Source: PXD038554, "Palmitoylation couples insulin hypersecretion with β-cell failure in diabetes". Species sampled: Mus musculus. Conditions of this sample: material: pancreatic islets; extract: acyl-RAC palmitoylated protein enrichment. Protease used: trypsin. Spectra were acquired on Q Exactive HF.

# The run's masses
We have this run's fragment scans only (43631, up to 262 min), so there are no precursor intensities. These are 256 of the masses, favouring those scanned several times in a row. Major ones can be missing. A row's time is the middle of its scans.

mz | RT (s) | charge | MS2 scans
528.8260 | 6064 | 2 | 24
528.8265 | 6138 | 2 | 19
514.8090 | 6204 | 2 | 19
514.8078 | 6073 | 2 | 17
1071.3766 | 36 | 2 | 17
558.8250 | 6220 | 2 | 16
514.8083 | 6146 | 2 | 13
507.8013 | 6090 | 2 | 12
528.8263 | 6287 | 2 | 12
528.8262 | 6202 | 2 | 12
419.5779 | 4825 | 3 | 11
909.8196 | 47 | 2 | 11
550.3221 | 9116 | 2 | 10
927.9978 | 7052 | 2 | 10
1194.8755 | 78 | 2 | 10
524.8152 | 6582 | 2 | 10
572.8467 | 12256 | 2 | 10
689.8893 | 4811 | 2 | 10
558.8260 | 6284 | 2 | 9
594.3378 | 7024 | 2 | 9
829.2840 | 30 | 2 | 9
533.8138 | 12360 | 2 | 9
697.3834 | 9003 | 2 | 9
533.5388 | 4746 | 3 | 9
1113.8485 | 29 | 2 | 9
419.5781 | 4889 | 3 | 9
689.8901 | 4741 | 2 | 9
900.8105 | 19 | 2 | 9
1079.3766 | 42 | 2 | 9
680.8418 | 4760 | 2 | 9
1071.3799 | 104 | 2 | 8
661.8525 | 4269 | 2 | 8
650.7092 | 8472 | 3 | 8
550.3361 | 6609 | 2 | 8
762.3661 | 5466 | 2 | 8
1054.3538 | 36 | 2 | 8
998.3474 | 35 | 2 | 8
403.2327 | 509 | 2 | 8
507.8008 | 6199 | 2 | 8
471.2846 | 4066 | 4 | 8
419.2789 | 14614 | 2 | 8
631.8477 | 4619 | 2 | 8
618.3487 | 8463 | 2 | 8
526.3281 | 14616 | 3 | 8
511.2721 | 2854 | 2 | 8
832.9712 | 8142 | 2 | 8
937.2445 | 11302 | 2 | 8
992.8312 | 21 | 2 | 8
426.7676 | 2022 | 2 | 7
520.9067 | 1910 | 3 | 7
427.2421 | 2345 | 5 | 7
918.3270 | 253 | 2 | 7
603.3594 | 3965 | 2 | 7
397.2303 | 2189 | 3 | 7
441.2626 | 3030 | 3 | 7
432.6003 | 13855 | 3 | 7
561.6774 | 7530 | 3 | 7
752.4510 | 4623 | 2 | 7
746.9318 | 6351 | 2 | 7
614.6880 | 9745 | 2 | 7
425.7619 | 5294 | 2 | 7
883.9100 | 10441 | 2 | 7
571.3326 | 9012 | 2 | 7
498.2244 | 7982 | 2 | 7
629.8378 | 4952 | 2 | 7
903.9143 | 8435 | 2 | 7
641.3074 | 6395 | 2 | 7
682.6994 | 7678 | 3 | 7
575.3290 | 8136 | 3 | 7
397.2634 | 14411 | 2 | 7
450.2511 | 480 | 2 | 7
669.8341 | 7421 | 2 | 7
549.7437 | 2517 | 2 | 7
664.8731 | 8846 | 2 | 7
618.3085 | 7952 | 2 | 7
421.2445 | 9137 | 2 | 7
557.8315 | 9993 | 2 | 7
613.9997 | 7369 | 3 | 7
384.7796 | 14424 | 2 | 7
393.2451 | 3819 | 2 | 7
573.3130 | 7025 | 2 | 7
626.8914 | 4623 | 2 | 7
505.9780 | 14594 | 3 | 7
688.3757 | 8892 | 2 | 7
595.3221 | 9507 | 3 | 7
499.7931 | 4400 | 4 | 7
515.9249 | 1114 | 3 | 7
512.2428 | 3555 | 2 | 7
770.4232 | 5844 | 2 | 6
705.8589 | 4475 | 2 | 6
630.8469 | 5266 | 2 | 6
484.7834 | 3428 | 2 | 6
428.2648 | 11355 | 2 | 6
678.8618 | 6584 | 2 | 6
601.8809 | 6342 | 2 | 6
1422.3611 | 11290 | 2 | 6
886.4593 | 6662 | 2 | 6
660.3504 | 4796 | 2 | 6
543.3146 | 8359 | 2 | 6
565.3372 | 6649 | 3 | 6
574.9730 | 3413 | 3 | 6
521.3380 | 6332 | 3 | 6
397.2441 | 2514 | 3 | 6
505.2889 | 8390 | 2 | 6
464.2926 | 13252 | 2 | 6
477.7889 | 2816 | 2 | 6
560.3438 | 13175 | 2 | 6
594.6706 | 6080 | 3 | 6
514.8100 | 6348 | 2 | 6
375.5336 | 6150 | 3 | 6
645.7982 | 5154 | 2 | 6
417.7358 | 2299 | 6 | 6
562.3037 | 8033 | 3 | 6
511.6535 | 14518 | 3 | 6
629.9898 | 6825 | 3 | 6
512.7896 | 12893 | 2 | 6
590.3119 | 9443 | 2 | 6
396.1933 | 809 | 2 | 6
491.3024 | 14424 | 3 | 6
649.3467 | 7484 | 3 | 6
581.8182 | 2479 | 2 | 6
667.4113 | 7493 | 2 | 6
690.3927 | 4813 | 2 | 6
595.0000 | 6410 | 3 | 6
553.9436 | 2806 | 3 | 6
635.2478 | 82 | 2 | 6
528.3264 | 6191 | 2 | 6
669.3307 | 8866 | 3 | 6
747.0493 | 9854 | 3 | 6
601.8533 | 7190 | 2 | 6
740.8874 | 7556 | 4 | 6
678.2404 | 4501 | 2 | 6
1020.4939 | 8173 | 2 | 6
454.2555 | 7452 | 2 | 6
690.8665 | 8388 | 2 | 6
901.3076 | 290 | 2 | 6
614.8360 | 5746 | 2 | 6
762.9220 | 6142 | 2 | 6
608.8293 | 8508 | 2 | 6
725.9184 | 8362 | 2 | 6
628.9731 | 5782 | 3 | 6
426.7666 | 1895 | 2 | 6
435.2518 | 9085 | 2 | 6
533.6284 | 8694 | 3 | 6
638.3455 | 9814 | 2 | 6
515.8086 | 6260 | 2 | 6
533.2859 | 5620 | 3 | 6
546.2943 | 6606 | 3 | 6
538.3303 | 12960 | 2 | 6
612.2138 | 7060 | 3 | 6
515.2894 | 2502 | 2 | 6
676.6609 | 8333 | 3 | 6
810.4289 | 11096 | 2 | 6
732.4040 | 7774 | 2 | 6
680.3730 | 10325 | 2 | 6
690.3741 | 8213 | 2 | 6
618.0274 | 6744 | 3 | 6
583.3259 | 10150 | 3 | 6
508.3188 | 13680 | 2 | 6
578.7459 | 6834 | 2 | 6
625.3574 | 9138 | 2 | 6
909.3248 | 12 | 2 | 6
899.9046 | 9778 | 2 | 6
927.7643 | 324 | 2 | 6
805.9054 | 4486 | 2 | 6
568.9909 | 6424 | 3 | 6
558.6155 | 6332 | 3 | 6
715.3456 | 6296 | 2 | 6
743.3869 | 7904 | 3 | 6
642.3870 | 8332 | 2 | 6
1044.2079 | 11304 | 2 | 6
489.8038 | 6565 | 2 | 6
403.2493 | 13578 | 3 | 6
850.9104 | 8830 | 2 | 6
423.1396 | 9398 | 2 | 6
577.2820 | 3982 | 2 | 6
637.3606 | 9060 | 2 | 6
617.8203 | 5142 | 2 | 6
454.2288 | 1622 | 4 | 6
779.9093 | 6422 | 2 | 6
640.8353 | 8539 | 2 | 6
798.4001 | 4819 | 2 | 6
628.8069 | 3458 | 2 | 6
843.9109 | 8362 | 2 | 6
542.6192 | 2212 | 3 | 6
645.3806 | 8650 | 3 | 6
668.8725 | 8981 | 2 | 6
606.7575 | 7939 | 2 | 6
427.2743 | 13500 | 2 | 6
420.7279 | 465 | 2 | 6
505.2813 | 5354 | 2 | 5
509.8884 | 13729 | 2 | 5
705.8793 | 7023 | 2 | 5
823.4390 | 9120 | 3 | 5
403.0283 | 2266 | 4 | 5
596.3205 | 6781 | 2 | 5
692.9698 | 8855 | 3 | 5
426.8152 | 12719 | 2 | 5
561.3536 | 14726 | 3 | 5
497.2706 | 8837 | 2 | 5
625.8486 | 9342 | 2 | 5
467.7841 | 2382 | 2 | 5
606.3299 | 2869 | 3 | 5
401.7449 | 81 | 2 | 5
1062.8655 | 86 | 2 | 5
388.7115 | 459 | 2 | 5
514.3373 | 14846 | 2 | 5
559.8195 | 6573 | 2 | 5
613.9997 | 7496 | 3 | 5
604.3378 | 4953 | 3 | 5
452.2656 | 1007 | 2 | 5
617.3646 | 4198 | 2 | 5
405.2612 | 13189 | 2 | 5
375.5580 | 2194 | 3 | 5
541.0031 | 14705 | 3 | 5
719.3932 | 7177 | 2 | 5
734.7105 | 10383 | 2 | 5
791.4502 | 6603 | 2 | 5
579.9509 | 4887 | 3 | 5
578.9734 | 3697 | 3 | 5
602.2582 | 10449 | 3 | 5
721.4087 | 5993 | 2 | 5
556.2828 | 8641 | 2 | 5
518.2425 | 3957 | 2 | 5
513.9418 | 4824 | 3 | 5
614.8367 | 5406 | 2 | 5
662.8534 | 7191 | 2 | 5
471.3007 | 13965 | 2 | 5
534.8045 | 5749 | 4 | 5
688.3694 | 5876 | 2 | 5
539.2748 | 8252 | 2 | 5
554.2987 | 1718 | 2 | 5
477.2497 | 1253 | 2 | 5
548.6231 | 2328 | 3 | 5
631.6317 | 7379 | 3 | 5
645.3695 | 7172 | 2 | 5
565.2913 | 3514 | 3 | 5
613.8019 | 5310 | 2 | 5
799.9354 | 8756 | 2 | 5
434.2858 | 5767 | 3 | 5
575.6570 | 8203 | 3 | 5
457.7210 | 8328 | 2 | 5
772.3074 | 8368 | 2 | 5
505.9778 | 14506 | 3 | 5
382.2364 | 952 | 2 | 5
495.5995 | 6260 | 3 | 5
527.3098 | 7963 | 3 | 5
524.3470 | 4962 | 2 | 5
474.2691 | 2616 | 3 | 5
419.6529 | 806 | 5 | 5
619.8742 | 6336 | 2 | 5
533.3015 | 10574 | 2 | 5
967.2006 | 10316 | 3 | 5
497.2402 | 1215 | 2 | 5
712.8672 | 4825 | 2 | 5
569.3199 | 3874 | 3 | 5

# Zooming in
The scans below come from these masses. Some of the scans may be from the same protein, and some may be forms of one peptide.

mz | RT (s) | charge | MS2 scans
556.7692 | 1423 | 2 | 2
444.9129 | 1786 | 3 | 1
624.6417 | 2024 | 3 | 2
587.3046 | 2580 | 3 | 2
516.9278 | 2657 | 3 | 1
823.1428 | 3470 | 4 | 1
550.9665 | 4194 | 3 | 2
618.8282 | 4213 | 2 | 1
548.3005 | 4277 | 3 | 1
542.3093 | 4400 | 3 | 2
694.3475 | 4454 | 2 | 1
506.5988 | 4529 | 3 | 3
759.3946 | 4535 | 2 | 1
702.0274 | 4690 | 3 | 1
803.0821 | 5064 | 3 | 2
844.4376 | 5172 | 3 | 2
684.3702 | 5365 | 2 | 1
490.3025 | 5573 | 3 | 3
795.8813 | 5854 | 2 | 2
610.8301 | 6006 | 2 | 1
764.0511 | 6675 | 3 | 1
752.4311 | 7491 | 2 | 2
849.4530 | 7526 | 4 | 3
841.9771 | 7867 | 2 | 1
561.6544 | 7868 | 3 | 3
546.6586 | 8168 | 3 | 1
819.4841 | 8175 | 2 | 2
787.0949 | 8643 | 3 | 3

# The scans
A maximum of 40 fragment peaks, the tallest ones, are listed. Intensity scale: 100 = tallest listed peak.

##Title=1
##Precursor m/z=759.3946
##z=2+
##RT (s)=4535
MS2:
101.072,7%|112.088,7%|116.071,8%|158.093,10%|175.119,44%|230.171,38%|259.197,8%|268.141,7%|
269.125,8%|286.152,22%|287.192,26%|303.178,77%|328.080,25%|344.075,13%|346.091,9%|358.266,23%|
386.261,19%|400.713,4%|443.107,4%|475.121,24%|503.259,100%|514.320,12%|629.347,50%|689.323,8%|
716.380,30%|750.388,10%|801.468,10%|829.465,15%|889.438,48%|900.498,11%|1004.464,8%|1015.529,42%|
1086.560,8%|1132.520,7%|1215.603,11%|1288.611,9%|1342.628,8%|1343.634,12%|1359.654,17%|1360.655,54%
Suggested sequence: [+229.1629]-GVQDSIADAEQR
Chance of being right: 0.99
Other candidates: none in contention
Source protein: Keratin, type II cytoskeletal 2 epidermal (Krt2, Q3TTY5) (or a close relative), a common contaminant
Fragment ions:
Q immonium	101.072
R-17 immonium	112.088
y1-17	158.093
y1	175.119
intact tag	230.171
a1	259.197
y2-17	286.152
b1	287.192
y2	303.178
a2	358.266
b2	386.261
y4	503.259
b3	514.320
b4	629.347
y6	689.323
b5	716.380
p-18(2+)	750.388
a6	801.468
b6	829.465
y8	889.438
b7	900.498
y9	1004.464
b8	1015.529
b9	1086.560
y10	1132.520
b10	1215.603

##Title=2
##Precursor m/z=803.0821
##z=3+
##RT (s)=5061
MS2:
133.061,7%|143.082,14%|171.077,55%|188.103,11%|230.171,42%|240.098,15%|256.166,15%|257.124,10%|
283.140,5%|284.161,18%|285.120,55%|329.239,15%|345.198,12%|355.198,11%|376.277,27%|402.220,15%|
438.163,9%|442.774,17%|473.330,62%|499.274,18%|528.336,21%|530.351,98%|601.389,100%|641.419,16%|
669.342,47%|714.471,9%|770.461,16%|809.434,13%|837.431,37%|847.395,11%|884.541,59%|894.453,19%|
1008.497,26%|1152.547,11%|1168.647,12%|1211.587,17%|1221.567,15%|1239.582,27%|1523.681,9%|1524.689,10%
Suggested sequence: [+229.1629]-DGPP[+15.9949]GPAGNSGSP[+15.9949]GNP[+15.9949]GIAGPK[+229.1629]
Chance of being right: 0.75
Other candidates: none in contention
Source protein: Collagen alpha-1(III) chain (Col3a1, P08121), if the peptide is right
Fragment ions:
int P[+15.9949]G-28	143.082
int P[+15.9949]G	171.077
intact tag	230.171
int GPAG	283.140
int P[+15.9949]GI	284.161
int P[+15.9949]GN	285.120
b1	345.198
int P[+15.9949]GIA	355.198
y1	376.277
b2	402.220
y7(2+)	442.774
y2	473.330
b3	499.274
y3	530.351
y4	601.389
b5	669.342
y5	714.471
a7	809.434
b7	837.431
y7	884.541
b8	894.453
b9	1008.497
b11	1152.547
y10	1168.647
a12	1211.587
b12-18	1221.567
b12	1239.582
b15	1523.681
b15 13C	1524.689

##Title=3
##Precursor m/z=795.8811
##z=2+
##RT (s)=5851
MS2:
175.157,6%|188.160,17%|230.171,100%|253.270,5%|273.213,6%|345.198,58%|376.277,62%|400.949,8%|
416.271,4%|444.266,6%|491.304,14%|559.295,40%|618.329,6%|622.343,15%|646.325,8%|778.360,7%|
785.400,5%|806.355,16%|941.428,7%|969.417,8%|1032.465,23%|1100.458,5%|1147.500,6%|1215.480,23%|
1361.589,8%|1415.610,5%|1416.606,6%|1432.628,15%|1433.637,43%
Suggested sequence: [+229.1629]-DVDSC[+57.0215]YMDK[+229.1629]
Chance of being right: 0.99
Other candidates: none in contention
Source protein: Keratin, type II cytoskeletal 2 epidermal (Krt2, Q3TTY5) (or a close relative), a common contaminant
Fragment ions:
intact tag	230.171
b1	345.198
y1	376.277
a2	416.271
b2	444.266
y2	491.304
b3	559.295
a4	618.329
y3	622.343
b4	646.325
a5	778.360
y4	785.400
b5	806.355
a6	941.428
b6	969.417
y6	1032.465
b7	1100.458
y7	1147.500
b8	1215.480

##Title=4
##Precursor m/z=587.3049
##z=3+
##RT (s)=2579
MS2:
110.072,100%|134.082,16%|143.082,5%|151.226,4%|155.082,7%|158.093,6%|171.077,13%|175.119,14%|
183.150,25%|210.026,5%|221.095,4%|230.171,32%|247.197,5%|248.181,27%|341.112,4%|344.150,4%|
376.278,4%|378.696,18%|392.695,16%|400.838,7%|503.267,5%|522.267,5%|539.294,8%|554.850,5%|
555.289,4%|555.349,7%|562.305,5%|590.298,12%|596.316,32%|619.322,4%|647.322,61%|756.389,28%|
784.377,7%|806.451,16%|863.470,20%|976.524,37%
Suggested sequence: [+229.1629]-DGTSGHP[+15.9949]GPIGPP[+15.9949]GPR
Chance of being right: 0.65
Other candidates: none in contention
Source protein: Collagen alpha-1(III) chain (Col3a1, P08121), if the peptide is right
Fragment ions:
H immonium	110.072
int P[+15.9949]G-28	143.082
int GP	155.082
y1-17	158.093
int P[+15.9949]G	171.077
y1	175.119
intact tag	230.171
b6(2+)	392.695
b3	503.267
y5-17	522.267
y5	539.294
a4	562.305
b4	590.298
y6	596.316
a5	619.322
b5	647.322
a6	756.389
b6	784.377
y8	806.451
y9	863.470
y10	976.524

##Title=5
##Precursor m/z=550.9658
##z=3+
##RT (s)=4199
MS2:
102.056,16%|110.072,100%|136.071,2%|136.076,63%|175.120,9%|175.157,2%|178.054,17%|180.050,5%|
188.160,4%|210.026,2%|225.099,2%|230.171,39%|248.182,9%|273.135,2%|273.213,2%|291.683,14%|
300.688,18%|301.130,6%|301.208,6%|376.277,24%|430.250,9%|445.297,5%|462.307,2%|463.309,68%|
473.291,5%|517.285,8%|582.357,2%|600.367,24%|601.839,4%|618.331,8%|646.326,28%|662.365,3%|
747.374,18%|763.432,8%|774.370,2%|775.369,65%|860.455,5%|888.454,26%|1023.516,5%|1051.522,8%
Suggested sequence: [+229.1629]-AESEELYHSK[+229.1629]
Chance of being right: 0.99
Other candidates: none in contention
Source protein: Keratin, type II cytoskeletal 2 epidermal (Krt2, Q3TTY5) (or a close relative), a common contaminant
Fragment ions:
E immonium	102.056
H immonium	110.072
Y immonium	136.076
int HS	225.099
intact tag	230.171
int YH-28	273.135
a1	273.213
y3-18(2+)	291.683
y3(2+)	300.688
int YH	301.130
b1	301.208
y1	376.277
b2	430.250
y2-18	445.297
y2	463.309
b3	517.285
y3-18	582.357
y3	600.367
a4	618.331
b4	646.326
a5	747.374
y4	763.432
b5	775.369
a6	860.455
b6	888.454
a7	1023.516
b7	1051.522

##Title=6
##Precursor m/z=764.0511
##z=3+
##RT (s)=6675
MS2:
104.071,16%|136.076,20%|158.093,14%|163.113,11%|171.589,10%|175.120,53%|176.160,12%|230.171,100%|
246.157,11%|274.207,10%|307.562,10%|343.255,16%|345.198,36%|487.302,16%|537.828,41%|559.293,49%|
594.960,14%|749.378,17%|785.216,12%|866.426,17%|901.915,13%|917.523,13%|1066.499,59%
Suggested sequence: [+229.1629]-DVDSC[+57.0215]YMDK[+229.1629]TELQAR isolated at M+1
Chance of being right: 0.90
Other candidates: none in contention
Source protein: Keratin, type II cytoskeletal 2 epidermal (Krt2, Q3TTY5) (or a close relative), a common contaminant
Fragment ions:
Y immonium	136.076
y1-17	158.093
y1	175.120
intact tag	230.171
y2	246.157
b1	345.198
y4	487.302
y7(2+)	537.828
b3	559.293
b11(2+)	901.915

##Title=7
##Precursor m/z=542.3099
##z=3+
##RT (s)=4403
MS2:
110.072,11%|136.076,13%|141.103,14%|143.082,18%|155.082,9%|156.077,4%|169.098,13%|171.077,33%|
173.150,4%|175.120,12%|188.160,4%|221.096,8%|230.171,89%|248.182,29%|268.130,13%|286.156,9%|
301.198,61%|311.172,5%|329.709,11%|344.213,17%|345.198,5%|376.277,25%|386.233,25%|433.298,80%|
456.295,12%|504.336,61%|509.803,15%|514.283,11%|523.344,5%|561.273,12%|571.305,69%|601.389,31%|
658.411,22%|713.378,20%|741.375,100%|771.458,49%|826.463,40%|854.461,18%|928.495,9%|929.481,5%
Suggested sequence: [+229.1629]-GGP[+15.9949]GGP[+15.9949]GLP[+15.9949]GPAGK[+229.1629]
Chance of being right: 0.75
Other candidates: none in contention
Source protein: Collagen alpha-1(III) chain (Col3a1, P08121), if the peptide is right
Fragment ions:
int PA-28	141.103
int GP[+15.9949]-28	143.082
int GP	155.082
int PA	169.098
int GP[+15.9949]	171.077
intact tag	230.171
int P[+15.9949]GP	268.130
y4(2+)	301.198
y5(2+)	329.709
b2	344.213
y1	376.277
y6(2+)	386.233
y2	433.298
y3	504.336
b4	514.283
b5	571.305
y4	601.389
y5	658.411
a7	713.378
b7	741.375
y6	771.458
a8	826.463
b8	854.461

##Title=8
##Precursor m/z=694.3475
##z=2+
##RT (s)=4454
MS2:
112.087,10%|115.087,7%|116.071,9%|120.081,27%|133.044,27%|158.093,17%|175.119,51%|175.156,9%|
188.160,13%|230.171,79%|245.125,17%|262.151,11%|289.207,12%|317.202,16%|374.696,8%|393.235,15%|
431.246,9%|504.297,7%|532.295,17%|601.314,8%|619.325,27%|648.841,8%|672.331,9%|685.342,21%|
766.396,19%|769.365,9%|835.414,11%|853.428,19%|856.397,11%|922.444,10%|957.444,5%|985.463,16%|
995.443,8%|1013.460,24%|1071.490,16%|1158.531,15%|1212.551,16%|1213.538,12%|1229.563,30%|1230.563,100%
Suggested sequence: [+229.1629]-SNTSFSC[+57.0215]ISR
Chance of being right: 0.99
Other candidates: none in contention
Source protein: Keratin, type II cytoskeletal 2 epidermal (Krt2, Q3TTY5) (or a close relative), a common contaminant
Fragment ions:
R-17 immonium	112.087
F immonium	120.081
C(cam) immonium	133.044
y1-17	158.093
y1	175.119
intact tag	230.171
y2-17	245.125
y2	262.151
a1	289.207
b1	317.202
b2	431.246
a3	504.297
b3	532.295
b4-18	601.314
b4	619.325
p-18(2+)	685.342
b5	766.396
y6	769.365
b6-18	835.414
b6	853.428
y7	856.397
y8	957.444
a7	985.463
b7-18	995.443
b7	1013.460
y9	1071.490

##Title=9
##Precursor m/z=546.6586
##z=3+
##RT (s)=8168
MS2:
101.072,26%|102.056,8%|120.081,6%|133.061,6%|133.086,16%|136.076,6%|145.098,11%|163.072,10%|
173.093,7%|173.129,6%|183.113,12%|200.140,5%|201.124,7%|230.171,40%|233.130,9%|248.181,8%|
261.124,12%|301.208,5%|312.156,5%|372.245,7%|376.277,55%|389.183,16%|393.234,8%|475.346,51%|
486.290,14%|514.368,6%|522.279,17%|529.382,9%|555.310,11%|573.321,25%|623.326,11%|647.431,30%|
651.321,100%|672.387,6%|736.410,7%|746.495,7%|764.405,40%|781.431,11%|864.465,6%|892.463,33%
Suggested sequence: [+229.1629]-YEELQVTAVK[+229.1629]
Chance of being right: 0.99
Other candidates: none in contention
Source protein: Keratin, type II cytoskeletal 2 epidermal (Krt2, Q3TTY5) (or a close relative), a common contaminant
Fragment ions:
Q immonium	101.072
E immonium	102.056
Y immonium	136.076
int TA-28	145.098
int TA	173.093
int VT-28	173.129
int VT-18	183.113
int VT	201.124
intact tag	230.171
y1	376.277
b1	393.234
y2	475.346
b2	522.279
a3	623.326
y4	647.431
b3	651.321
a4	736.410
y5	746.495
b4	764.405
a5	864.465
b5	892.463

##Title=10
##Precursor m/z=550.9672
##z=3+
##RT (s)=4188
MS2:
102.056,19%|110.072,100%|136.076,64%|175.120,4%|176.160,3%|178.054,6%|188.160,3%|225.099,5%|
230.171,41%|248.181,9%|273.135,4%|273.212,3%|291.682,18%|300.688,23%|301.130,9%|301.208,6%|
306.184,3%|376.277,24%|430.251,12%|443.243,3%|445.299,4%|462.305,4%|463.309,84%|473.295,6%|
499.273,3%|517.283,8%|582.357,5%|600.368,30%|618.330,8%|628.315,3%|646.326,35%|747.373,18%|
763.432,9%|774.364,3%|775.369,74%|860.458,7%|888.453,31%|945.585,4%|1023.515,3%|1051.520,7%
The same precursor as scan 5 and at about the same time. Shared peaks include that scan's b5, b6, b7, y1, y2, y3, y3(2+) and y4.
Suggested sequence: [+229.1629]-AESEELYHSK[+229.1629]
Chance of being right: 0.99
Other candidates: none in contention
Source protein: Keratin, type II cytoskeletal 2 epidermal (Krt2, Q3TTY5) (or a close relative), a common contaminant
Fragment ions:
E immonium	102.056
H immonium	110.072
Y immonium	136.076
int HS	225.099
intact tag	230.171
int YH-28	273.135
a1	273.212
y3-18(2+)	291.682
y3(2+)	300.688
int YH	301.130
b1	301.208
y1	376.277
b2	430.251
y2-18	445.299
y2	463.309
b3-18	499.273
b3	517.283
y3-18	582.357
y3	600.368
a4	618.330
b4-18	628.315
b4	646.326
a5	747.373
y4	763.432
b5	775.369
a6	860.458
b6	888.453
b7	1051.520

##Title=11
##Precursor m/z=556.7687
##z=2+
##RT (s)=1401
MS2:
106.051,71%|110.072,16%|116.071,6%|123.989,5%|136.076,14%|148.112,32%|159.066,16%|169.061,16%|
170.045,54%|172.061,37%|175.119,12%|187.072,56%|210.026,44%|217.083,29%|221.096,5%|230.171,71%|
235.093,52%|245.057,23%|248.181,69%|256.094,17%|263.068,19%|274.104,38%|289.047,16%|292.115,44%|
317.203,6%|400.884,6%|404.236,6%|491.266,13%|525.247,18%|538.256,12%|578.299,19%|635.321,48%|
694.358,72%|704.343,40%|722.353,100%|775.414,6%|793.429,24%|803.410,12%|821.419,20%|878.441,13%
Suggested sequence: [+229.1629]-SSSSGSVGES
Chance of being right: 0.99
Other candidates: none in contention
Fragment ions:
y1	106.051
int GE-18	169.061
int GE	187.072
y2-18	217.083
intact tag	230.171
y2	235.093
y3-18	274.104
y3	292.115
b1	317.203
b2	404.236
b3	491.266
b4	578.299
b5	635.321
a6	694.358
b6-18	704.343
b6	722.353
a7	793.429
b7-18	803.410
b7	821.419
b8	878.441

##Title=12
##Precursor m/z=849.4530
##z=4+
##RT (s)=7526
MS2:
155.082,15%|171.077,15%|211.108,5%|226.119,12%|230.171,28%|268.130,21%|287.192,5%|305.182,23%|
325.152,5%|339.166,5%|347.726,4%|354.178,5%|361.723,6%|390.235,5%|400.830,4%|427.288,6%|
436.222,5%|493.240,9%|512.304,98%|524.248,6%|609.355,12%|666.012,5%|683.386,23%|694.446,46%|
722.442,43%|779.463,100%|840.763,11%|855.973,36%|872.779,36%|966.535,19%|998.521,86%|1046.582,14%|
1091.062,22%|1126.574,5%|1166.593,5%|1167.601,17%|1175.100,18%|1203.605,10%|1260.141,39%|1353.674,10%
Suggested sequence: [+229.1629]-GPAGPIGPP[+15.9949]GPAGQP[+15.9949]GDK[+229.1629]GEGGSP[+15.9949]GLP[+15.9949]GIAGPR
Chance of being right: 0.65
Other candidates: none in contention
Source protein: Collagen alpha-1(III) chain (Col3a1, P08121), if the peptide is right
Fragment ions:
int GP	155.082
int P[+15.9949]G	171.077
int PP[+15.9949]	211.108
int PAG	226.119
intact tag	230.171
int GPP[+15.9949]	268.130
b1	287.192
int GPP[+15.9949]G	325.152
int P[+15.9949]GPA	339.166
int PAGQ	354.178
a3	427.288
int PP[+15.9949]GPA	436.222
int PP[+15.9949]GPAG	493.240
b4	512.304
int P[+15.9949]GPAGQ	524.248
b5	609.355
y19(3+)	666.012
y7	683.386
a6	694.446
b6	722.442
b7	779.463
y16(2+)	855.973
y26(3+)	872.779
y10	966.535
y19(2+)	998.521
b10	1046.582
y21(2+)	1091.062
y22(2+)	1126.574
y23-17(2+)	1166.593
y13	1167.601
y23(2+)	1175.100
y24(2+)	1203.605
y25(2+)	1260.141
y15	1353.674

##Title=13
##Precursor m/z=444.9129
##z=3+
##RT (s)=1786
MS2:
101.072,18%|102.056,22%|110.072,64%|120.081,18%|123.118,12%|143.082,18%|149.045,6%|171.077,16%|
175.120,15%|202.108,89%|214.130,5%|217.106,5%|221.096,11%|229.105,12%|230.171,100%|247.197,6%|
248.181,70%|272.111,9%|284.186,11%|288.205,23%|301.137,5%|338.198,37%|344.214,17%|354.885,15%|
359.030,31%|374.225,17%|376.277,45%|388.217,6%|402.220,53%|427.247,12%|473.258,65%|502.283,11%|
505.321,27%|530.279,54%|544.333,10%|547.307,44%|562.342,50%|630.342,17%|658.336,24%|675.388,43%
Suggested sequence: [+229.1629]-GDAGQP[+15.9949]GEK[+229.1629]
Chance of being right: 0.90
Other candidates: none in contention
Source protein: Collagen alpha-1(III) chain (Col3a1, P08121)
Fragment ions:
Q immonium	101.072
E immonium	102.056
intact tag	230.171
y4(2+)	338.198
a2	374.225
y1	376.277
b2	402.220
b3	473.258
a4	502.283
y2	505.321
b4	530.279
y3-18	544.333
y3	562.342
a5	630.342
b5	658.336
y4	675.388

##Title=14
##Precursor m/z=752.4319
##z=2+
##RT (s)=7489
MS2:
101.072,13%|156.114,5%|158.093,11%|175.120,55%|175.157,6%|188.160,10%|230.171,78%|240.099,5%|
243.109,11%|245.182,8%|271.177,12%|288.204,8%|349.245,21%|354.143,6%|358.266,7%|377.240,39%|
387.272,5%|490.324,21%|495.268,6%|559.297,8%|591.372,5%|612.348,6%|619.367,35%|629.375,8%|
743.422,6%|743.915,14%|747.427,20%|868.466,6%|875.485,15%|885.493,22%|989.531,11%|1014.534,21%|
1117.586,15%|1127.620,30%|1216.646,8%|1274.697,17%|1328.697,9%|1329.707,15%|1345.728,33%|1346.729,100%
Suggested sequence: [+229.1629]-FLEQQNQVLR
Chance of being right: 0.99
Other candidates: none in contention
Source protein: Keratin, type II cytoskeletal 2 epidermal (Krt2, Q3TTY5) (or a close relative), a common contaminant
Fragment ions:
Q immonium	101.072
y1-17	158.093
y1	175.120
intact tag	230.171
int QN	243.109
y2-17	271.177
y2	288.204
a1	349.245
b1	377.240
y3	387.272
b2	490.324
a3	591.372
y5-17	612.348
b3	619.367
y5	629.375
p-18(2+)	743.422
p-17(2+)	743.915
b4	747.427
y7-17	868.466
b5	875.485
y7	885.493
b6	989.531
y8	1014.534
b7	1117.586
y9	1127.620
b8	1216.646

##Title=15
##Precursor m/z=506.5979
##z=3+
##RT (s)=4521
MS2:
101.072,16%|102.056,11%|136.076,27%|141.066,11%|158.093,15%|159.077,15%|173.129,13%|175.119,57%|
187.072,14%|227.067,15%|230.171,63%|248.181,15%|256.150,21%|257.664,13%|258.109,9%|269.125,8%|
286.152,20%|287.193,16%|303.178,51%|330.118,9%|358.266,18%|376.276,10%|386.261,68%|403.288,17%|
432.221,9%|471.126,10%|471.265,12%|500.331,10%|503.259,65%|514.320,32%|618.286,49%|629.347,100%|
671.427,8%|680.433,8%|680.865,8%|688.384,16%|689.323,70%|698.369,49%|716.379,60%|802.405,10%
The same neutral mass as scan 1, at another charge and at about the same time. Recurring here: that scan's b2, b3, b4, b5, y1, y2, y4 and y6.
Suggested sequence: [+229.1629]-GVQDSIADAEQR
Chance of being right: 0.99
Other candidates: none in contention
Source protein: Keratin, type II cytoskeletal 2 epidermal (Krt2, Q3TTY5) (or a close relative), a common contaminant
Fragment ions:
Q immonium	101.072
E immonium	102.056
y1-17	158.093
int AD-28	159.077
y1	175.119
int AD	187.072
intact tag	230.171
int EQ	258.109
y2-17	286.152
b1	287.193
y2	303.178
a2	358.266
b2	386.261
y3	432.221
y4	503.259
b3	514.320
y5	618.286
b4	629.347
a5	688.384
y6	689.323
b5-18	698.369
b5	716.379
y7	802.405

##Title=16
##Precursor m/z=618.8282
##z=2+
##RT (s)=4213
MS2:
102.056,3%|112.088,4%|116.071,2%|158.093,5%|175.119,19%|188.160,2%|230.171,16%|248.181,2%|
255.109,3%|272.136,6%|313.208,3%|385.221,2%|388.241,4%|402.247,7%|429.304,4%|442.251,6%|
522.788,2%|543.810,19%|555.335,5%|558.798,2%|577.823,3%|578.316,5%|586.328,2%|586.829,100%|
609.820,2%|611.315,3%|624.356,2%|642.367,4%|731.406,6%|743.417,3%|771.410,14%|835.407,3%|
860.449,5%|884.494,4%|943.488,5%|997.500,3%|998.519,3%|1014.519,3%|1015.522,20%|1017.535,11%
Suggested sequence: [+229.1629]-M[+15.9949]EISELNR
Chance of being right: 0.99
Other candidates: none in contention
Source protein: Keratin, type II cytoskeletal 2 epidermal (Krt2, Q3TTY5) (or a close relative), a common contaminant
Fragment ions:
E immonium	102.056
R-17 immonium	112.088
y1-17	158.093
y1	175.119
intact tag	230.171
y2-17	272.136
y3-17	385.221
y3	402.247
b2-64	442.251
b3-64	555.335
p-64(2+)	586.829
p-18(2+)	609.820
b4-64	642.367
y6	731.406
b5-64	771.410
b5	835.407
y7	860.449
b6-64	884.494

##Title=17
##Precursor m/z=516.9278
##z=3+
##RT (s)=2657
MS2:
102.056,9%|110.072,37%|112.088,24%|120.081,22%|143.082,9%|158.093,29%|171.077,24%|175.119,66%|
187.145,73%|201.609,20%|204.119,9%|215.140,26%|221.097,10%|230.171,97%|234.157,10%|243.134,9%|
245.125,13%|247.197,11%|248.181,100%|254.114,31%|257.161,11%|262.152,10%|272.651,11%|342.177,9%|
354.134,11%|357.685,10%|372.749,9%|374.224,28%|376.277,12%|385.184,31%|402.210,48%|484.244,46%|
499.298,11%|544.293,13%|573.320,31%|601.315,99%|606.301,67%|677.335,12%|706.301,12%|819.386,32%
Suggested sequence: [+229.1629]-GSP[+15.9949]GGP[+15.9949]GTAGFP[+15.9949]GGR
Chance of being right: 0.75
Other candidates: none in contention
Source protein: Collagen alpha-1(III) chain (Col3a1, P08121), if the peptide is right
Fragment ions:
R-17 immonium	112.088
F immonium	120.081
y1-17	158.093
y1	175.119
y4(2+)	201.609
intact tag	230.171
b2	374.224
y4-17	385.184
y4	402.210
b4	544.293
a5	573.320
b5	601.315
y6	606.301
y7	677.335

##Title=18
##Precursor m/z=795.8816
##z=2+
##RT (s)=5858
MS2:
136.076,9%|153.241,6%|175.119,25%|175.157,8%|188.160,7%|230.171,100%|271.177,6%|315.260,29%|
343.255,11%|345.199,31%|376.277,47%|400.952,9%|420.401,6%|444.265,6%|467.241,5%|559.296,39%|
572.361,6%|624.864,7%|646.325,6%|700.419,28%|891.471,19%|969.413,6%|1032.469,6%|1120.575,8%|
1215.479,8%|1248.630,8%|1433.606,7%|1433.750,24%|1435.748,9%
Same precursor as scan 3 and at about the same time. The peaks in common include that scan's b1, b2, b3, b4, b6, b8, y1 and y6.
Suggested sequence: [+229.1629]-DVDSC[+57.0215]YMDK[+229.1629]
Chance of being right: 0.99
Other candidates: none in contention
Source protein: Keratin, type II cytoskeletal 2 epidermal (Krt2, Q3TTY5) (or a close relative), a common contaminant
Fragment ions:
Y immonium	136.076
intact tag	230.171
b1	345.199
y1	376.277
b2	444.265
b3	559.296
b4	646.325
b6	969.413
y6	1032.469
b8	1215.479

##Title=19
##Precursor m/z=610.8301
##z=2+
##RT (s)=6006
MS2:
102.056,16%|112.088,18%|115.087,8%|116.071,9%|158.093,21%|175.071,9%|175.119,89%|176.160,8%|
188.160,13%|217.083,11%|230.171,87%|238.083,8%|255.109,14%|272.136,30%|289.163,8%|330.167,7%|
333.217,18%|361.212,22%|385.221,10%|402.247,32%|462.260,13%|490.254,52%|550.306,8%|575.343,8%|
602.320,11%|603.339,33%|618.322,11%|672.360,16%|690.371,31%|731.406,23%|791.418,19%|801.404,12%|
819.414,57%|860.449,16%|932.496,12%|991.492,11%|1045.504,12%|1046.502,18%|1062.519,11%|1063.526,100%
Compared with scan 16, the neutral mass is about 16.00 Da lighter. Shared peaks include that scan's y1, y3, y6 and y7. Shifted by that mass: that scan's b5 to 819.414.
Suggested sequence: [+229.1629]-MEISELNR
Chance of being right: 0.99
Other candidates: none in contention
Source protein: Keratin, type II cytoskeletal 2 epidermal (Krt2, Q3TTY5) (or a close relative), a common contaminant
Fragment ions:
E immonium	102.056
R-17 immonium	112.088
y1-17	158.093
y1	175.119
int SE	217.083
intact tag	230.171
y2-17	272.136
y2	289.163
int EIS	330.167
a1	333.217
b1	361.212
y3-17	385.221
y3	402.247
a2	462.260
b2	490.254
a3	575.343
p-17(2+)	602.320
b3	603.339
y5	618.322
b4-18	672.360
b4	690.371
y6	731.406
a5	791.418
b5-18	801.404
b5	819.414
y7	860.449
b6	932.496

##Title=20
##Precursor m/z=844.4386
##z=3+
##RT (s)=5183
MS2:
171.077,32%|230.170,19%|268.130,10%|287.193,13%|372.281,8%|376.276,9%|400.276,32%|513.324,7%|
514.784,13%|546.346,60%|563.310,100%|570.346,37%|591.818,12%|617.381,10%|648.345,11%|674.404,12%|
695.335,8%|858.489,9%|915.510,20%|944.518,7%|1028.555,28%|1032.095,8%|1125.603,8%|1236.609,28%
Suggested sequence: [+229.1629]-GLP[+15.9949]GPP[+15.9949]GNNGNP[+15.9949]GPP[+15.9949]GPSGAP[+15.9949]GK[+229.1629]
Chance of being right: 0.70
Other candidates: none in contention
Source protein: Collagen alpha-1(III) chain (Col3a1, P08121), if the peptide is right
Fragment ions:
int P[+15.9949]G	171.077
intact tag	230.170
int P[+15.9949]GP	268.130
b1	287.193
a2	372.281
y1	376.276
b2	400.276
b3	513.324
y9(2+)	514.784
y3	546.346
y10(2+)	563.310
b4	570.346
y11(2+)	591.818
y4	617.381
y12(2+)	648.345
y5	674.404
y7	858.489
y8	915.510
y9	1028.555
y10	1125.603
b11	1236.609

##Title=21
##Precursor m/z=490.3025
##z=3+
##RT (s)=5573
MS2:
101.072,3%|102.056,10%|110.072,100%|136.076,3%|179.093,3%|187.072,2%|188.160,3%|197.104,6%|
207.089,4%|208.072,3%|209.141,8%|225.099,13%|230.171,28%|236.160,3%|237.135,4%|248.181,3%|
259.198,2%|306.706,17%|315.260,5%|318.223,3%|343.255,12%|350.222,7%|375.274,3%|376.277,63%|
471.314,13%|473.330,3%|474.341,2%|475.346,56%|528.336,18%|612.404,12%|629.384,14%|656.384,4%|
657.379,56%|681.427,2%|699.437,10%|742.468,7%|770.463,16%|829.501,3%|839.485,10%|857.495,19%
Suggested sequence: [+229.1629]-LQGEISHVK[+229.1629]
Chance of being right: 0.99
Other candidates: none in contention
Source protein: Keratin, type II cytoskeletal 2 epidermal (Krt2, Q3TTY5) (or a close relative), a common contaminant
Fragment ions:
Q immonium	101.072
E immonium	102.056
H immonium	110.072
int GE	187.072
int SH-28	197.104
int SH-18	207.089
int HV-28	209.141
int SH	225.099
intact tag	230.171
int HV	237.135
y3(2+)	306.706
a1	315.260
b1	343.255
y4(2+)	350.222
y1	376.277
b2	471.314
y2	475.346
b3	528.336
y3	612.404
a4	629.384
b4	657.379
y4-18	681.427
y4	699.437
a5	742.468
b5	770.463
a6	829.501
b6-18	839.485
b6	857.495

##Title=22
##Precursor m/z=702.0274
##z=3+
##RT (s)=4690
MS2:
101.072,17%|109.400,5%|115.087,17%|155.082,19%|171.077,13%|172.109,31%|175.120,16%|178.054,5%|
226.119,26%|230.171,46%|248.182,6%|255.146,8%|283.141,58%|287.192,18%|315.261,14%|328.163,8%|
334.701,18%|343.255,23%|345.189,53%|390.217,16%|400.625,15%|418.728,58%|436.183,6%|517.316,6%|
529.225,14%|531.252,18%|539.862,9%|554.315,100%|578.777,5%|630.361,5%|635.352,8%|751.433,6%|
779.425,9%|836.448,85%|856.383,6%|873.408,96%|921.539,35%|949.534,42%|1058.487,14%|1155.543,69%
Suggested sequence: [+229.1629]-GPP[+15.9949]GPQGLPGQP[+15.9949]GTAGEP[+15.9949]GR
Chance of being right: 0.70
Other candidates: none in contention
Source protein: Collagen alpha-1(III) chain (Col3a1, P08121), if the peptide is right
Fragment ions:
Q immonium	101.072
int GP	155.082
int P[+15.9949]G	171.077
y1	175.120
int PQ	226.119
intact tag	230.171
int GPQ	283.141
b1	287.192
y3-17	328.163
y3	345.189
int P[+15.9949]GTAGE	529.225
y5	531.252
b4	554.315
a6	751.433
b6	779.425
b7	836.448
y9-17	856.383
y9	873.408
a8	921.539
b8	949.534
y11	1058.487
y12	1155.543

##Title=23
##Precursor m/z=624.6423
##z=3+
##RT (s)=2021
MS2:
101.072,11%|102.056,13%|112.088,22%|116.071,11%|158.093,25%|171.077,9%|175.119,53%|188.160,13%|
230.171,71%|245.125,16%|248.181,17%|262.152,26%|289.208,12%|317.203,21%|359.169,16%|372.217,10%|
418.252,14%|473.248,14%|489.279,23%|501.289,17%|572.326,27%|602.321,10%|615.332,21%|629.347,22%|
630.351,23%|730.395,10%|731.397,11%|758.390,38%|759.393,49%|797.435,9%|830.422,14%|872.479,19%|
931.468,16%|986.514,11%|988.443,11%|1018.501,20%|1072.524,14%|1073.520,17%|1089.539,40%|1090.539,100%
Suggested sequence: [+229.1629]-GEVGPAGSP[+15.9949]GSNGSP[+15.9949]GQR
Chance of being right: 0.35
Other candidates: none in contention
Source protein: Collagen alpha-1(III) chain (Col3a1, P08121), if the peptide is right
Fragment ions:
Q immonium	101.072
E immonium	102.056
R-17 immonium	112.088
y1-17	158.093
y1	175.119
intact tag	230.171
y4	473.248
b4	572.326
b7	797.435
y10	988.443

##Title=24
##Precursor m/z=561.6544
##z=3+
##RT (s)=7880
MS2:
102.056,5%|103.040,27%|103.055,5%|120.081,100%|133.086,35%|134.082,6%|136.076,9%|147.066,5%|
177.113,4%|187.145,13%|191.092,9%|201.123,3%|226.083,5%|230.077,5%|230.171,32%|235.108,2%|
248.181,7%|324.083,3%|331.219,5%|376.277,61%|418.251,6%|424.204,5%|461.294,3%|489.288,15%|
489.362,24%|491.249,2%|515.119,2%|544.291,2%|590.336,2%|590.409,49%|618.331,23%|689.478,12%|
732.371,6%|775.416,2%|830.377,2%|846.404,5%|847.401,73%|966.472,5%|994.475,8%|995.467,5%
Suggested sequence: [+229.1629]-TSAENDFVTIK[+229.1629]
Chance of being right: 0.99
Other candidates: none in contention
Source protein: Keratin, type II cytoskeletal 2 epidermal (Krt2, Q3TTY5) (or a close relative), a common contaminant
Fragment ions:
E immonium	102.056
F immonium	120.081
int VT	201.123
int ND	230.077
intact tag	230.171
b1	331.219
y1	376.277
b2	418.251
a3	461.294
b3	489.288
y2	489.362
a4	590.336
y3	590.409
b4	618.331
y4	689.478
b5	732.371
b6-17	830.377
b6	847.401
a7	966.472
b7	994.475

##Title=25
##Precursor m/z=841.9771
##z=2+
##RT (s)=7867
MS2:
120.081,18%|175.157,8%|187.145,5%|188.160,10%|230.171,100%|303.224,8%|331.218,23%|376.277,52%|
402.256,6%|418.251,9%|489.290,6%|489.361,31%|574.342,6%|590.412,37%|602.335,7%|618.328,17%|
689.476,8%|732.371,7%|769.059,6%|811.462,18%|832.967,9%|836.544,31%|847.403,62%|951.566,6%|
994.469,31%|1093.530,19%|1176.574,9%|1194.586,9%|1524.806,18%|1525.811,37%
Same neutral mass as scan 24, at another charge and at about the same time. Shared peaks include that scan's b4, b5, b6, b7, y1, y2, y3 and y4.
Suggested sequence: [+229.1629]-TSAENDFVTIK[+229.1629]
Chance of being right: 0.99
Other candidates: none in contention
Source protein: Keratin, type II cytoskeletal 2 epidermal (Krt2, Q3TTY5) (or a close relative), a common contaminant
Fragment ions:
F immonium	120.081
intact tag	230.171
a1	303.224
b1	331.218
y1	376.277
b2	418.251
b3	489.290
y2	489.361
y3	590.412
b4	618.328
y4	689.476
b5	732.371
p-18(2+)	832.967
y5	836.544
b6	847.403
y6	951.566
b7	994.469
b8	1093.530
b9-18	1176.574
b9	1194.586

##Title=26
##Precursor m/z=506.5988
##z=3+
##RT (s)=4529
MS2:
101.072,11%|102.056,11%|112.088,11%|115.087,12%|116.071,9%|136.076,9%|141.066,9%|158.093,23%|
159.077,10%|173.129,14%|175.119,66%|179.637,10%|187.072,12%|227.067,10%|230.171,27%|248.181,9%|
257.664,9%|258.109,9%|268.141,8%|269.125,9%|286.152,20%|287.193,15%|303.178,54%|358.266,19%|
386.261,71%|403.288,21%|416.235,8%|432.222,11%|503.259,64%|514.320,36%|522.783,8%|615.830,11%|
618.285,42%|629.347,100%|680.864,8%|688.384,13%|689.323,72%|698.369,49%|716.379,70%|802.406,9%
Same neutral mass as scan 1, at another charge and at about the same time. Shared peaks include scan 1's b2, b3, b4, b5, y1, y2, y4 and y6.
Suggested sequence: [+229.1629]-GVQDSIADAEQR
Chance of being right: 0.99
Other candidates: none in contention
Source protein: Keratin, type II cytoskeletal 2 epidermal (Krt2, Q3TTY5) (or a close relative), a common contaminant
Fragment ions:
Q immonium	101.072
E immonium	102.056
R-17 immonium	112.088
y1-17	158.093
int AD-28	159.077
y1	175.119
int AD	187.072
intact tag	230.171
int EQ	258.109
y2-17	286.152
b1	287.193
y2	303.178
a2	358.266
b2	386.261
y3	432.222
y4	503.259
b3	514.320
y5	618.285
b4	629.347
a5	688.384
y6	689.323
b5-18	698.369
b5	716.379
y7	802.406

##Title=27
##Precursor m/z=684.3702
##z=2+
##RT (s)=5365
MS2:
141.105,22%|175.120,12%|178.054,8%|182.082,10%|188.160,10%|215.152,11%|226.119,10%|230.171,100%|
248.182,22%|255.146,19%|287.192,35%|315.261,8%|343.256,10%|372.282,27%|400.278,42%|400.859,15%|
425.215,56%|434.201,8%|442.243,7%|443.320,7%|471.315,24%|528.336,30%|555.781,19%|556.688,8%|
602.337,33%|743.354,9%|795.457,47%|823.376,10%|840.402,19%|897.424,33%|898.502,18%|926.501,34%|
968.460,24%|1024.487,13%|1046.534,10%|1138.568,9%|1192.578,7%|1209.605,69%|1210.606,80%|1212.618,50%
Suggested sequence: [+229.1629]-GLAGPP[+15.9949]GMP[+15.9949]GPR
Chance of being right: 0.70
Other candidates: none in contention
Source protein: Collagen alpha-1(III) chain (Col3a1, P08121), if the peptide is right
Fragment ions:
y1	175.120
int AGP	226.119
intact tag	230.171
y2-17	255.146
b1	287.192
a2	372.282
b2	400.278
y4-17	425.215
y4	442.243
a3	443.320
b3	471.315
b4	528.336
y7	743.354
b7	795.457
y8-17	823.376
y8	840.402
y9	897.424
a8	898.502
b8	926.501
y10	968.460

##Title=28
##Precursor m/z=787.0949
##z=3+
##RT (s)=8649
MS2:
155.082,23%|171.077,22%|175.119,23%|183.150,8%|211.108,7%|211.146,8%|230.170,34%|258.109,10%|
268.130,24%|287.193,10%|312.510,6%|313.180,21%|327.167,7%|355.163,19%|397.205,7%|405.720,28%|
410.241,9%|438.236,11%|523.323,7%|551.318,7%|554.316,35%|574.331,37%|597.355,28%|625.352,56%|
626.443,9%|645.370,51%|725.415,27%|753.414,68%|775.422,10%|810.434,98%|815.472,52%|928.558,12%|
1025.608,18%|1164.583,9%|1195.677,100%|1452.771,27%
Suggested sequence: [+229.1629]-GPP[+15.9949]GAQGPP[+15.9949]GSP[+15.9949]GPLGIAGLTGAR
Chance of being right: 0.65
Other candidates: none in contention
Source protein: Collagen alpha-1(III) chain (Col3a1, P08121), if the peptide is right
Fragment ions:
int GP	155.082
int P[+15.9949]G	171.077
y1	175.119
int PL-28	183.150
int PP[+15.9949]	211.108
int PL	211.146
intact tag	230.170
int P[+15.9949]GS	258.109
int PP[+15.9949]G	268.130
b1	287.193
int PP[+15.9949]GS	355.163
int P[+15.9949]GPLG	438.236
int P[+15.9949]GPLGI	551.318
b4	554.316
y6	574.331
a5	597.355
b5	625.352
y7	645.370
a6	725.415
b6	753.414
y17(2+)	775.422
b7	810.434
y9	815.472
y10	928.558
y11	1025.608
b11	1164.583
y13	1195.677
y16	1452.771

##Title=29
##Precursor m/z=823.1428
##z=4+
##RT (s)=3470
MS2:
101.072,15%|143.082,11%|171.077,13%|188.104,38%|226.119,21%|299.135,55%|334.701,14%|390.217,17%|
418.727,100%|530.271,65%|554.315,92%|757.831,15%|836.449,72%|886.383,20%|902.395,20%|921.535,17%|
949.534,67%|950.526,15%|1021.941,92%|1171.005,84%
Suggested sequence: [+229.1629]-GPP[+15.9949]GPQGLP[+15.9949]GQP[+15.9949]GTAGEP[+15.9949]GRDGNP[+15.9949]GSDGQP[+15.9949]GR
Chance of being right: 0.35
Other candidates: none in contention
Source protein: Collagen alpha-1(III) chain (Col3a1, P08121), if the peptide is right
Fragment ions:
Q immonium	101.072
int P[+15.9949]G-28	143.082
int P[+15.9949]G	171.077
int PQ	226.119
int P[+15.9949]GQ	299.135
y5	530.271
b4	554.315
y15(2+)	757.831
b7	836.449
y18(2+)	886.383
y9	902.395
a8	921.535
b8	949.534
y21(2+)	1021.941
y24(2+)	1171.005

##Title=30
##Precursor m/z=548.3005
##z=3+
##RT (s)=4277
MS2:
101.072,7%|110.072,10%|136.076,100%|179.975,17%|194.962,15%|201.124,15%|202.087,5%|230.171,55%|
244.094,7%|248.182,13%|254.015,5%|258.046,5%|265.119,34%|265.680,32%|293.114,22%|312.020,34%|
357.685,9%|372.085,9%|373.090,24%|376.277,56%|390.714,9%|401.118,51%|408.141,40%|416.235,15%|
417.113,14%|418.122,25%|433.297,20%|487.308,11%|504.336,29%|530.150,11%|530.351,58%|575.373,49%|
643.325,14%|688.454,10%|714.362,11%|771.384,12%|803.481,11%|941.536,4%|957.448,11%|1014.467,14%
Suggested sequence: [+229.1629]-GEP[+15.9949]GGAGADGVPGK[+229.1629]
Chance of being right: 0.70
Other candidates: none in contention
Source protein: Collagen alpha-1(III) chain (Col3a1, P08121), if the peptide is right
Fragment ions:
intact tag	230.171
int GAD	244.094
y3(2+)	265.680
y1	376.277
b2	416.235
y2	433.297
y3	530.351
b5	643.325
b6	714.362
b7	771.384
b9	957.448
b10	1014.467

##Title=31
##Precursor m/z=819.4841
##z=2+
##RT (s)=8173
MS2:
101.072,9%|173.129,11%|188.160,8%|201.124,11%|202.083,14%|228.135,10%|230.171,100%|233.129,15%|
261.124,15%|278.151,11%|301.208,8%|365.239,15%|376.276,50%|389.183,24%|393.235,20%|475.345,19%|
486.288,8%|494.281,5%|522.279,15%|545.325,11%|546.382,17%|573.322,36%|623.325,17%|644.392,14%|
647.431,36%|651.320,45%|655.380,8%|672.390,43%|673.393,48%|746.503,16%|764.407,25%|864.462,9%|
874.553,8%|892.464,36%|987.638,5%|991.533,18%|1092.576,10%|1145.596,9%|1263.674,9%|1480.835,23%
The same neutral mass as scan 9, at another charge and at about the same time. The peaks in common include that scan's b2, b3, b4, b5, y1, y2, y4 and y5.
Suggested sequence: [+229.1629]-YEELQVTAVK[+229.1629]
Chance of being right: 0.99
Other candidates: none in contention
Source protein: Keratin, type II cytoskeletal 2 epidermal (Krt2, Q3TTY5) (or a close relative), a common contaminant
Fragment ions:
Q immonium	101.072
int VT-28	173.129
int VT	201.124
int QV	228.135
intact tag	230.171
a1	365.239
y1	376.276
b1	393.235
y2	475.345
a2	494.281
b2	522.279
y3	546.382
a3	623.325
y4	647.431
b3	651.320
y5	746.503
b4	764.407
y6	874.553
b5	892.464
y7	987.638
b6	991.533
b7	1092.576
b8-18	1145.596

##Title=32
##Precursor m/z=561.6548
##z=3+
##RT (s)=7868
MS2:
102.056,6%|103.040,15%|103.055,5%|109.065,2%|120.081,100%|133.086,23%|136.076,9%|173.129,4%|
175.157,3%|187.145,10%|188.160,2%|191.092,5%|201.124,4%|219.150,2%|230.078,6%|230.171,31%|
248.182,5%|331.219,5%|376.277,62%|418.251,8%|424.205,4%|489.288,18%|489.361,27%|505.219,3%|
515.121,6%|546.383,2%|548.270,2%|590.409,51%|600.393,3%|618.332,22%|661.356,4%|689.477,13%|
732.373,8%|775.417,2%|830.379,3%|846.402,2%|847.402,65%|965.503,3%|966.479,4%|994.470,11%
Same precursor as scan 24 and at about the same time. The peaks in common include that scan's b4, b5, b6, b7, y1, y2, y3 and y4.
Suggested sequence: [+229.1629]-TSAENDFVTIK[+229.1629]
Chance of being right: 0.99
Other candidates: none in contention
Source protein: Keratin, type II cytoskeletal 2 epidermal (Krt2, Q3TTY5) (or a close relative), a common contaminant
Fragment ions:
E immonium	102.056
F immonium	120.081
int VT-28	173.129
int VT	201.124
int ND	230.078
intact tag	230.171
b1	331.219
y1	376.277
b2	418.251
b3	489.288
y2	489.361
y3	590.409
b4	618.332
y4	689.477
b5	732.373
b6-17	830.379
b6	847.402
a7	966.479
b7	994.470

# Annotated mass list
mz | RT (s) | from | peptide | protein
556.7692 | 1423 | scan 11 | [+229.1629]-SSSSGSVGES | -
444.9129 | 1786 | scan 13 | [+229.1629]-GDAGQP[+15.9949]GEK[+229.1629] | Col3a1
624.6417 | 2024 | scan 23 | [+229.1629]-GEVGPAGSP[+15.9949]GSNGSP[+15.9949]GQR (only a guess) | Col3a1, if the peptide is right
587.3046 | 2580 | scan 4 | [+229.1629]-DGTSGHP[+15.9949]GPIGPP[+15.9949]GPR (uncertain) | Col3a1, if the peptide is right
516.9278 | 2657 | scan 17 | [+229.1629]-GSP[+15.9949]GGP[+15.9949]GTAGFP[+15.9949]GGR (uncertain) | Col3a1, if the peptide is right
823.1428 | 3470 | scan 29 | [+229.1629]-GPP[+15.9949]GPQGLP[+15.9949]GQP[+15.9949]GTAGEP[+15.9949]GRDGNP[+15.9949]GSDGQP[+15.9949]GR (only a guess) | Col3a1, if the peptide is right
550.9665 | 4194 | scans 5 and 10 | [+229.1629]-AESEELYHSK[+229.1629] | Krt2 (or a close relative), a contaminant
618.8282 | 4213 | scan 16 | [+229.1629]-M[+15.9949]EISELNR | Krt2 (or a close relative), a contaminant
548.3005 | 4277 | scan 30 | [+229.1629]-GEP[+15.9949]GGAGADGVPGK[+229.1629] (uncertain) | Col3a1, if the peptide is right
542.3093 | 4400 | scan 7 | [+229.1629]-GGP[+15.9949]GGP[+15.9949]GLP[+15.9949]GPAGK[+229.1629] (uncertain) | Col3a1, if the peptide is right
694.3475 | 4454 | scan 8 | [+229.1629]-SNTSFSC[+57.0215]ISR | Krt2 (or a close relative), a contaminant
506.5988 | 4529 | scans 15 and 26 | [+229.1629]-GVQDSIADAEQR | Krt2 (or a close relative), a contaminant
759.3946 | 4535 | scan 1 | [+229.1629]-GVQDSIADAEQR | Krt2 (or a close relative), a contaminant
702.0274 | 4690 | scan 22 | [+229.1629]-GPP[+15.9949]GPQGLPGQP[+15.9949]GTAGEP[+15.9949]GR (uncertain) | Col3a1, if the peptide is right
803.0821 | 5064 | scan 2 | [+229.1629]-DGPP[+15.9949]GPAGNSGSP[+15.9949]GNP[+15.9949]GIAGPK[+229.1629] (uncertain) | Col3a1, if the peptide is right
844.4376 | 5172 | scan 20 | [+229.1629]-GLP[+15.9949]GPP[+15.9949]GNNGNP[+15.9949]GPP[+15.9949]GPSGAP[+15.9949]GK[+229.1629] (uncertain) | Col3a1, if the peptide is right
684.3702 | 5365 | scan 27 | [+229.1629]-GLAGPP[+15.9949]GMP[+15.9949]GPR (uncertain) | Col3a1, if the peptide is right
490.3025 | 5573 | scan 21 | [+229.1629]-LQGEISHVK[+229.1629] | Krt2 (or a close relative), a contaminant
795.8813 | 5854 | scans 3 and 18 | [+229.1629]-DVDSC[+57.0215]YMDK[+229.1629] | Krt2 (or a close relative), a contaminant
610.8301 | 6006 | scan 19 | [+229.1629]-MEISELNR | Krt2 (or a close relative), a contaminant
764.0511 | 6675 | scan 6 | [+229.1629]-DVDSC[+57.0215]YMDK[+229.1629]TELQAR isolated at M+1 | Krt2 (or a close relative), a contaminant
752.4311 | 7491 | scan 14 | [+229.1629]-FLEQQNQVLR | Krt2 (or a close relative), a contaminant
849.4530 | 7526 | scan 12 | [+229.1629]-GPAGPIGPP[+15.9949]GPAGQP[+15.9949]GDK[+229.1629]GEGGSP[+15.9949]GLP[+15.9949]GIAGPR (uncertain) | Col3a1, if the peptide is right
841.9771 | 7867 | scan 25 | [+229.1629]-TSAENDFVTIK[+229.1629] | Krt2 (or a close relative), a contaminant
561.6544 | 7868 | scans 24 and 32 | [+229.1629]-TSAENDFVTIK[+229.1629] | Krt2 (or a close relative), a contaminant
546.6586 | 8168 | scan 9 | [+229.1629]-YEELQVTAVK[+229.1629] | Krt2 (or a close relative), a contaminant
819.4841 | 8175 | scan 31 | [+229.1629]-YEELQVTAVK[+229.1629] | Krt2 (or a close relative), a contaminant
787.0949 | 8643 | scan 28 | [+229.1629]-GPP[+15.9949]GAQGPP[+15.9949]GSP[+15.9949]GPLGIAGLTGAR (uncertain) | Col3a1, if the peptide is right

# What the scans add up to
- Scans 1, 3, 5, 6, 8, 9, 10, 14, 15, 16, 18, 19, 21, 24, 25, 26, 31 and 32: 10 peptides of Keratin, type II cytoskeletal 2 epidermal (Krt2, Q3TTY5), a common contaminant. These scans cover residues 38-47, 219-228, 297-307, 309-323, 386-405, 415-422, 427-435 and 440-451 of its 707 residues. 1 of the peptides could also come from a close relative.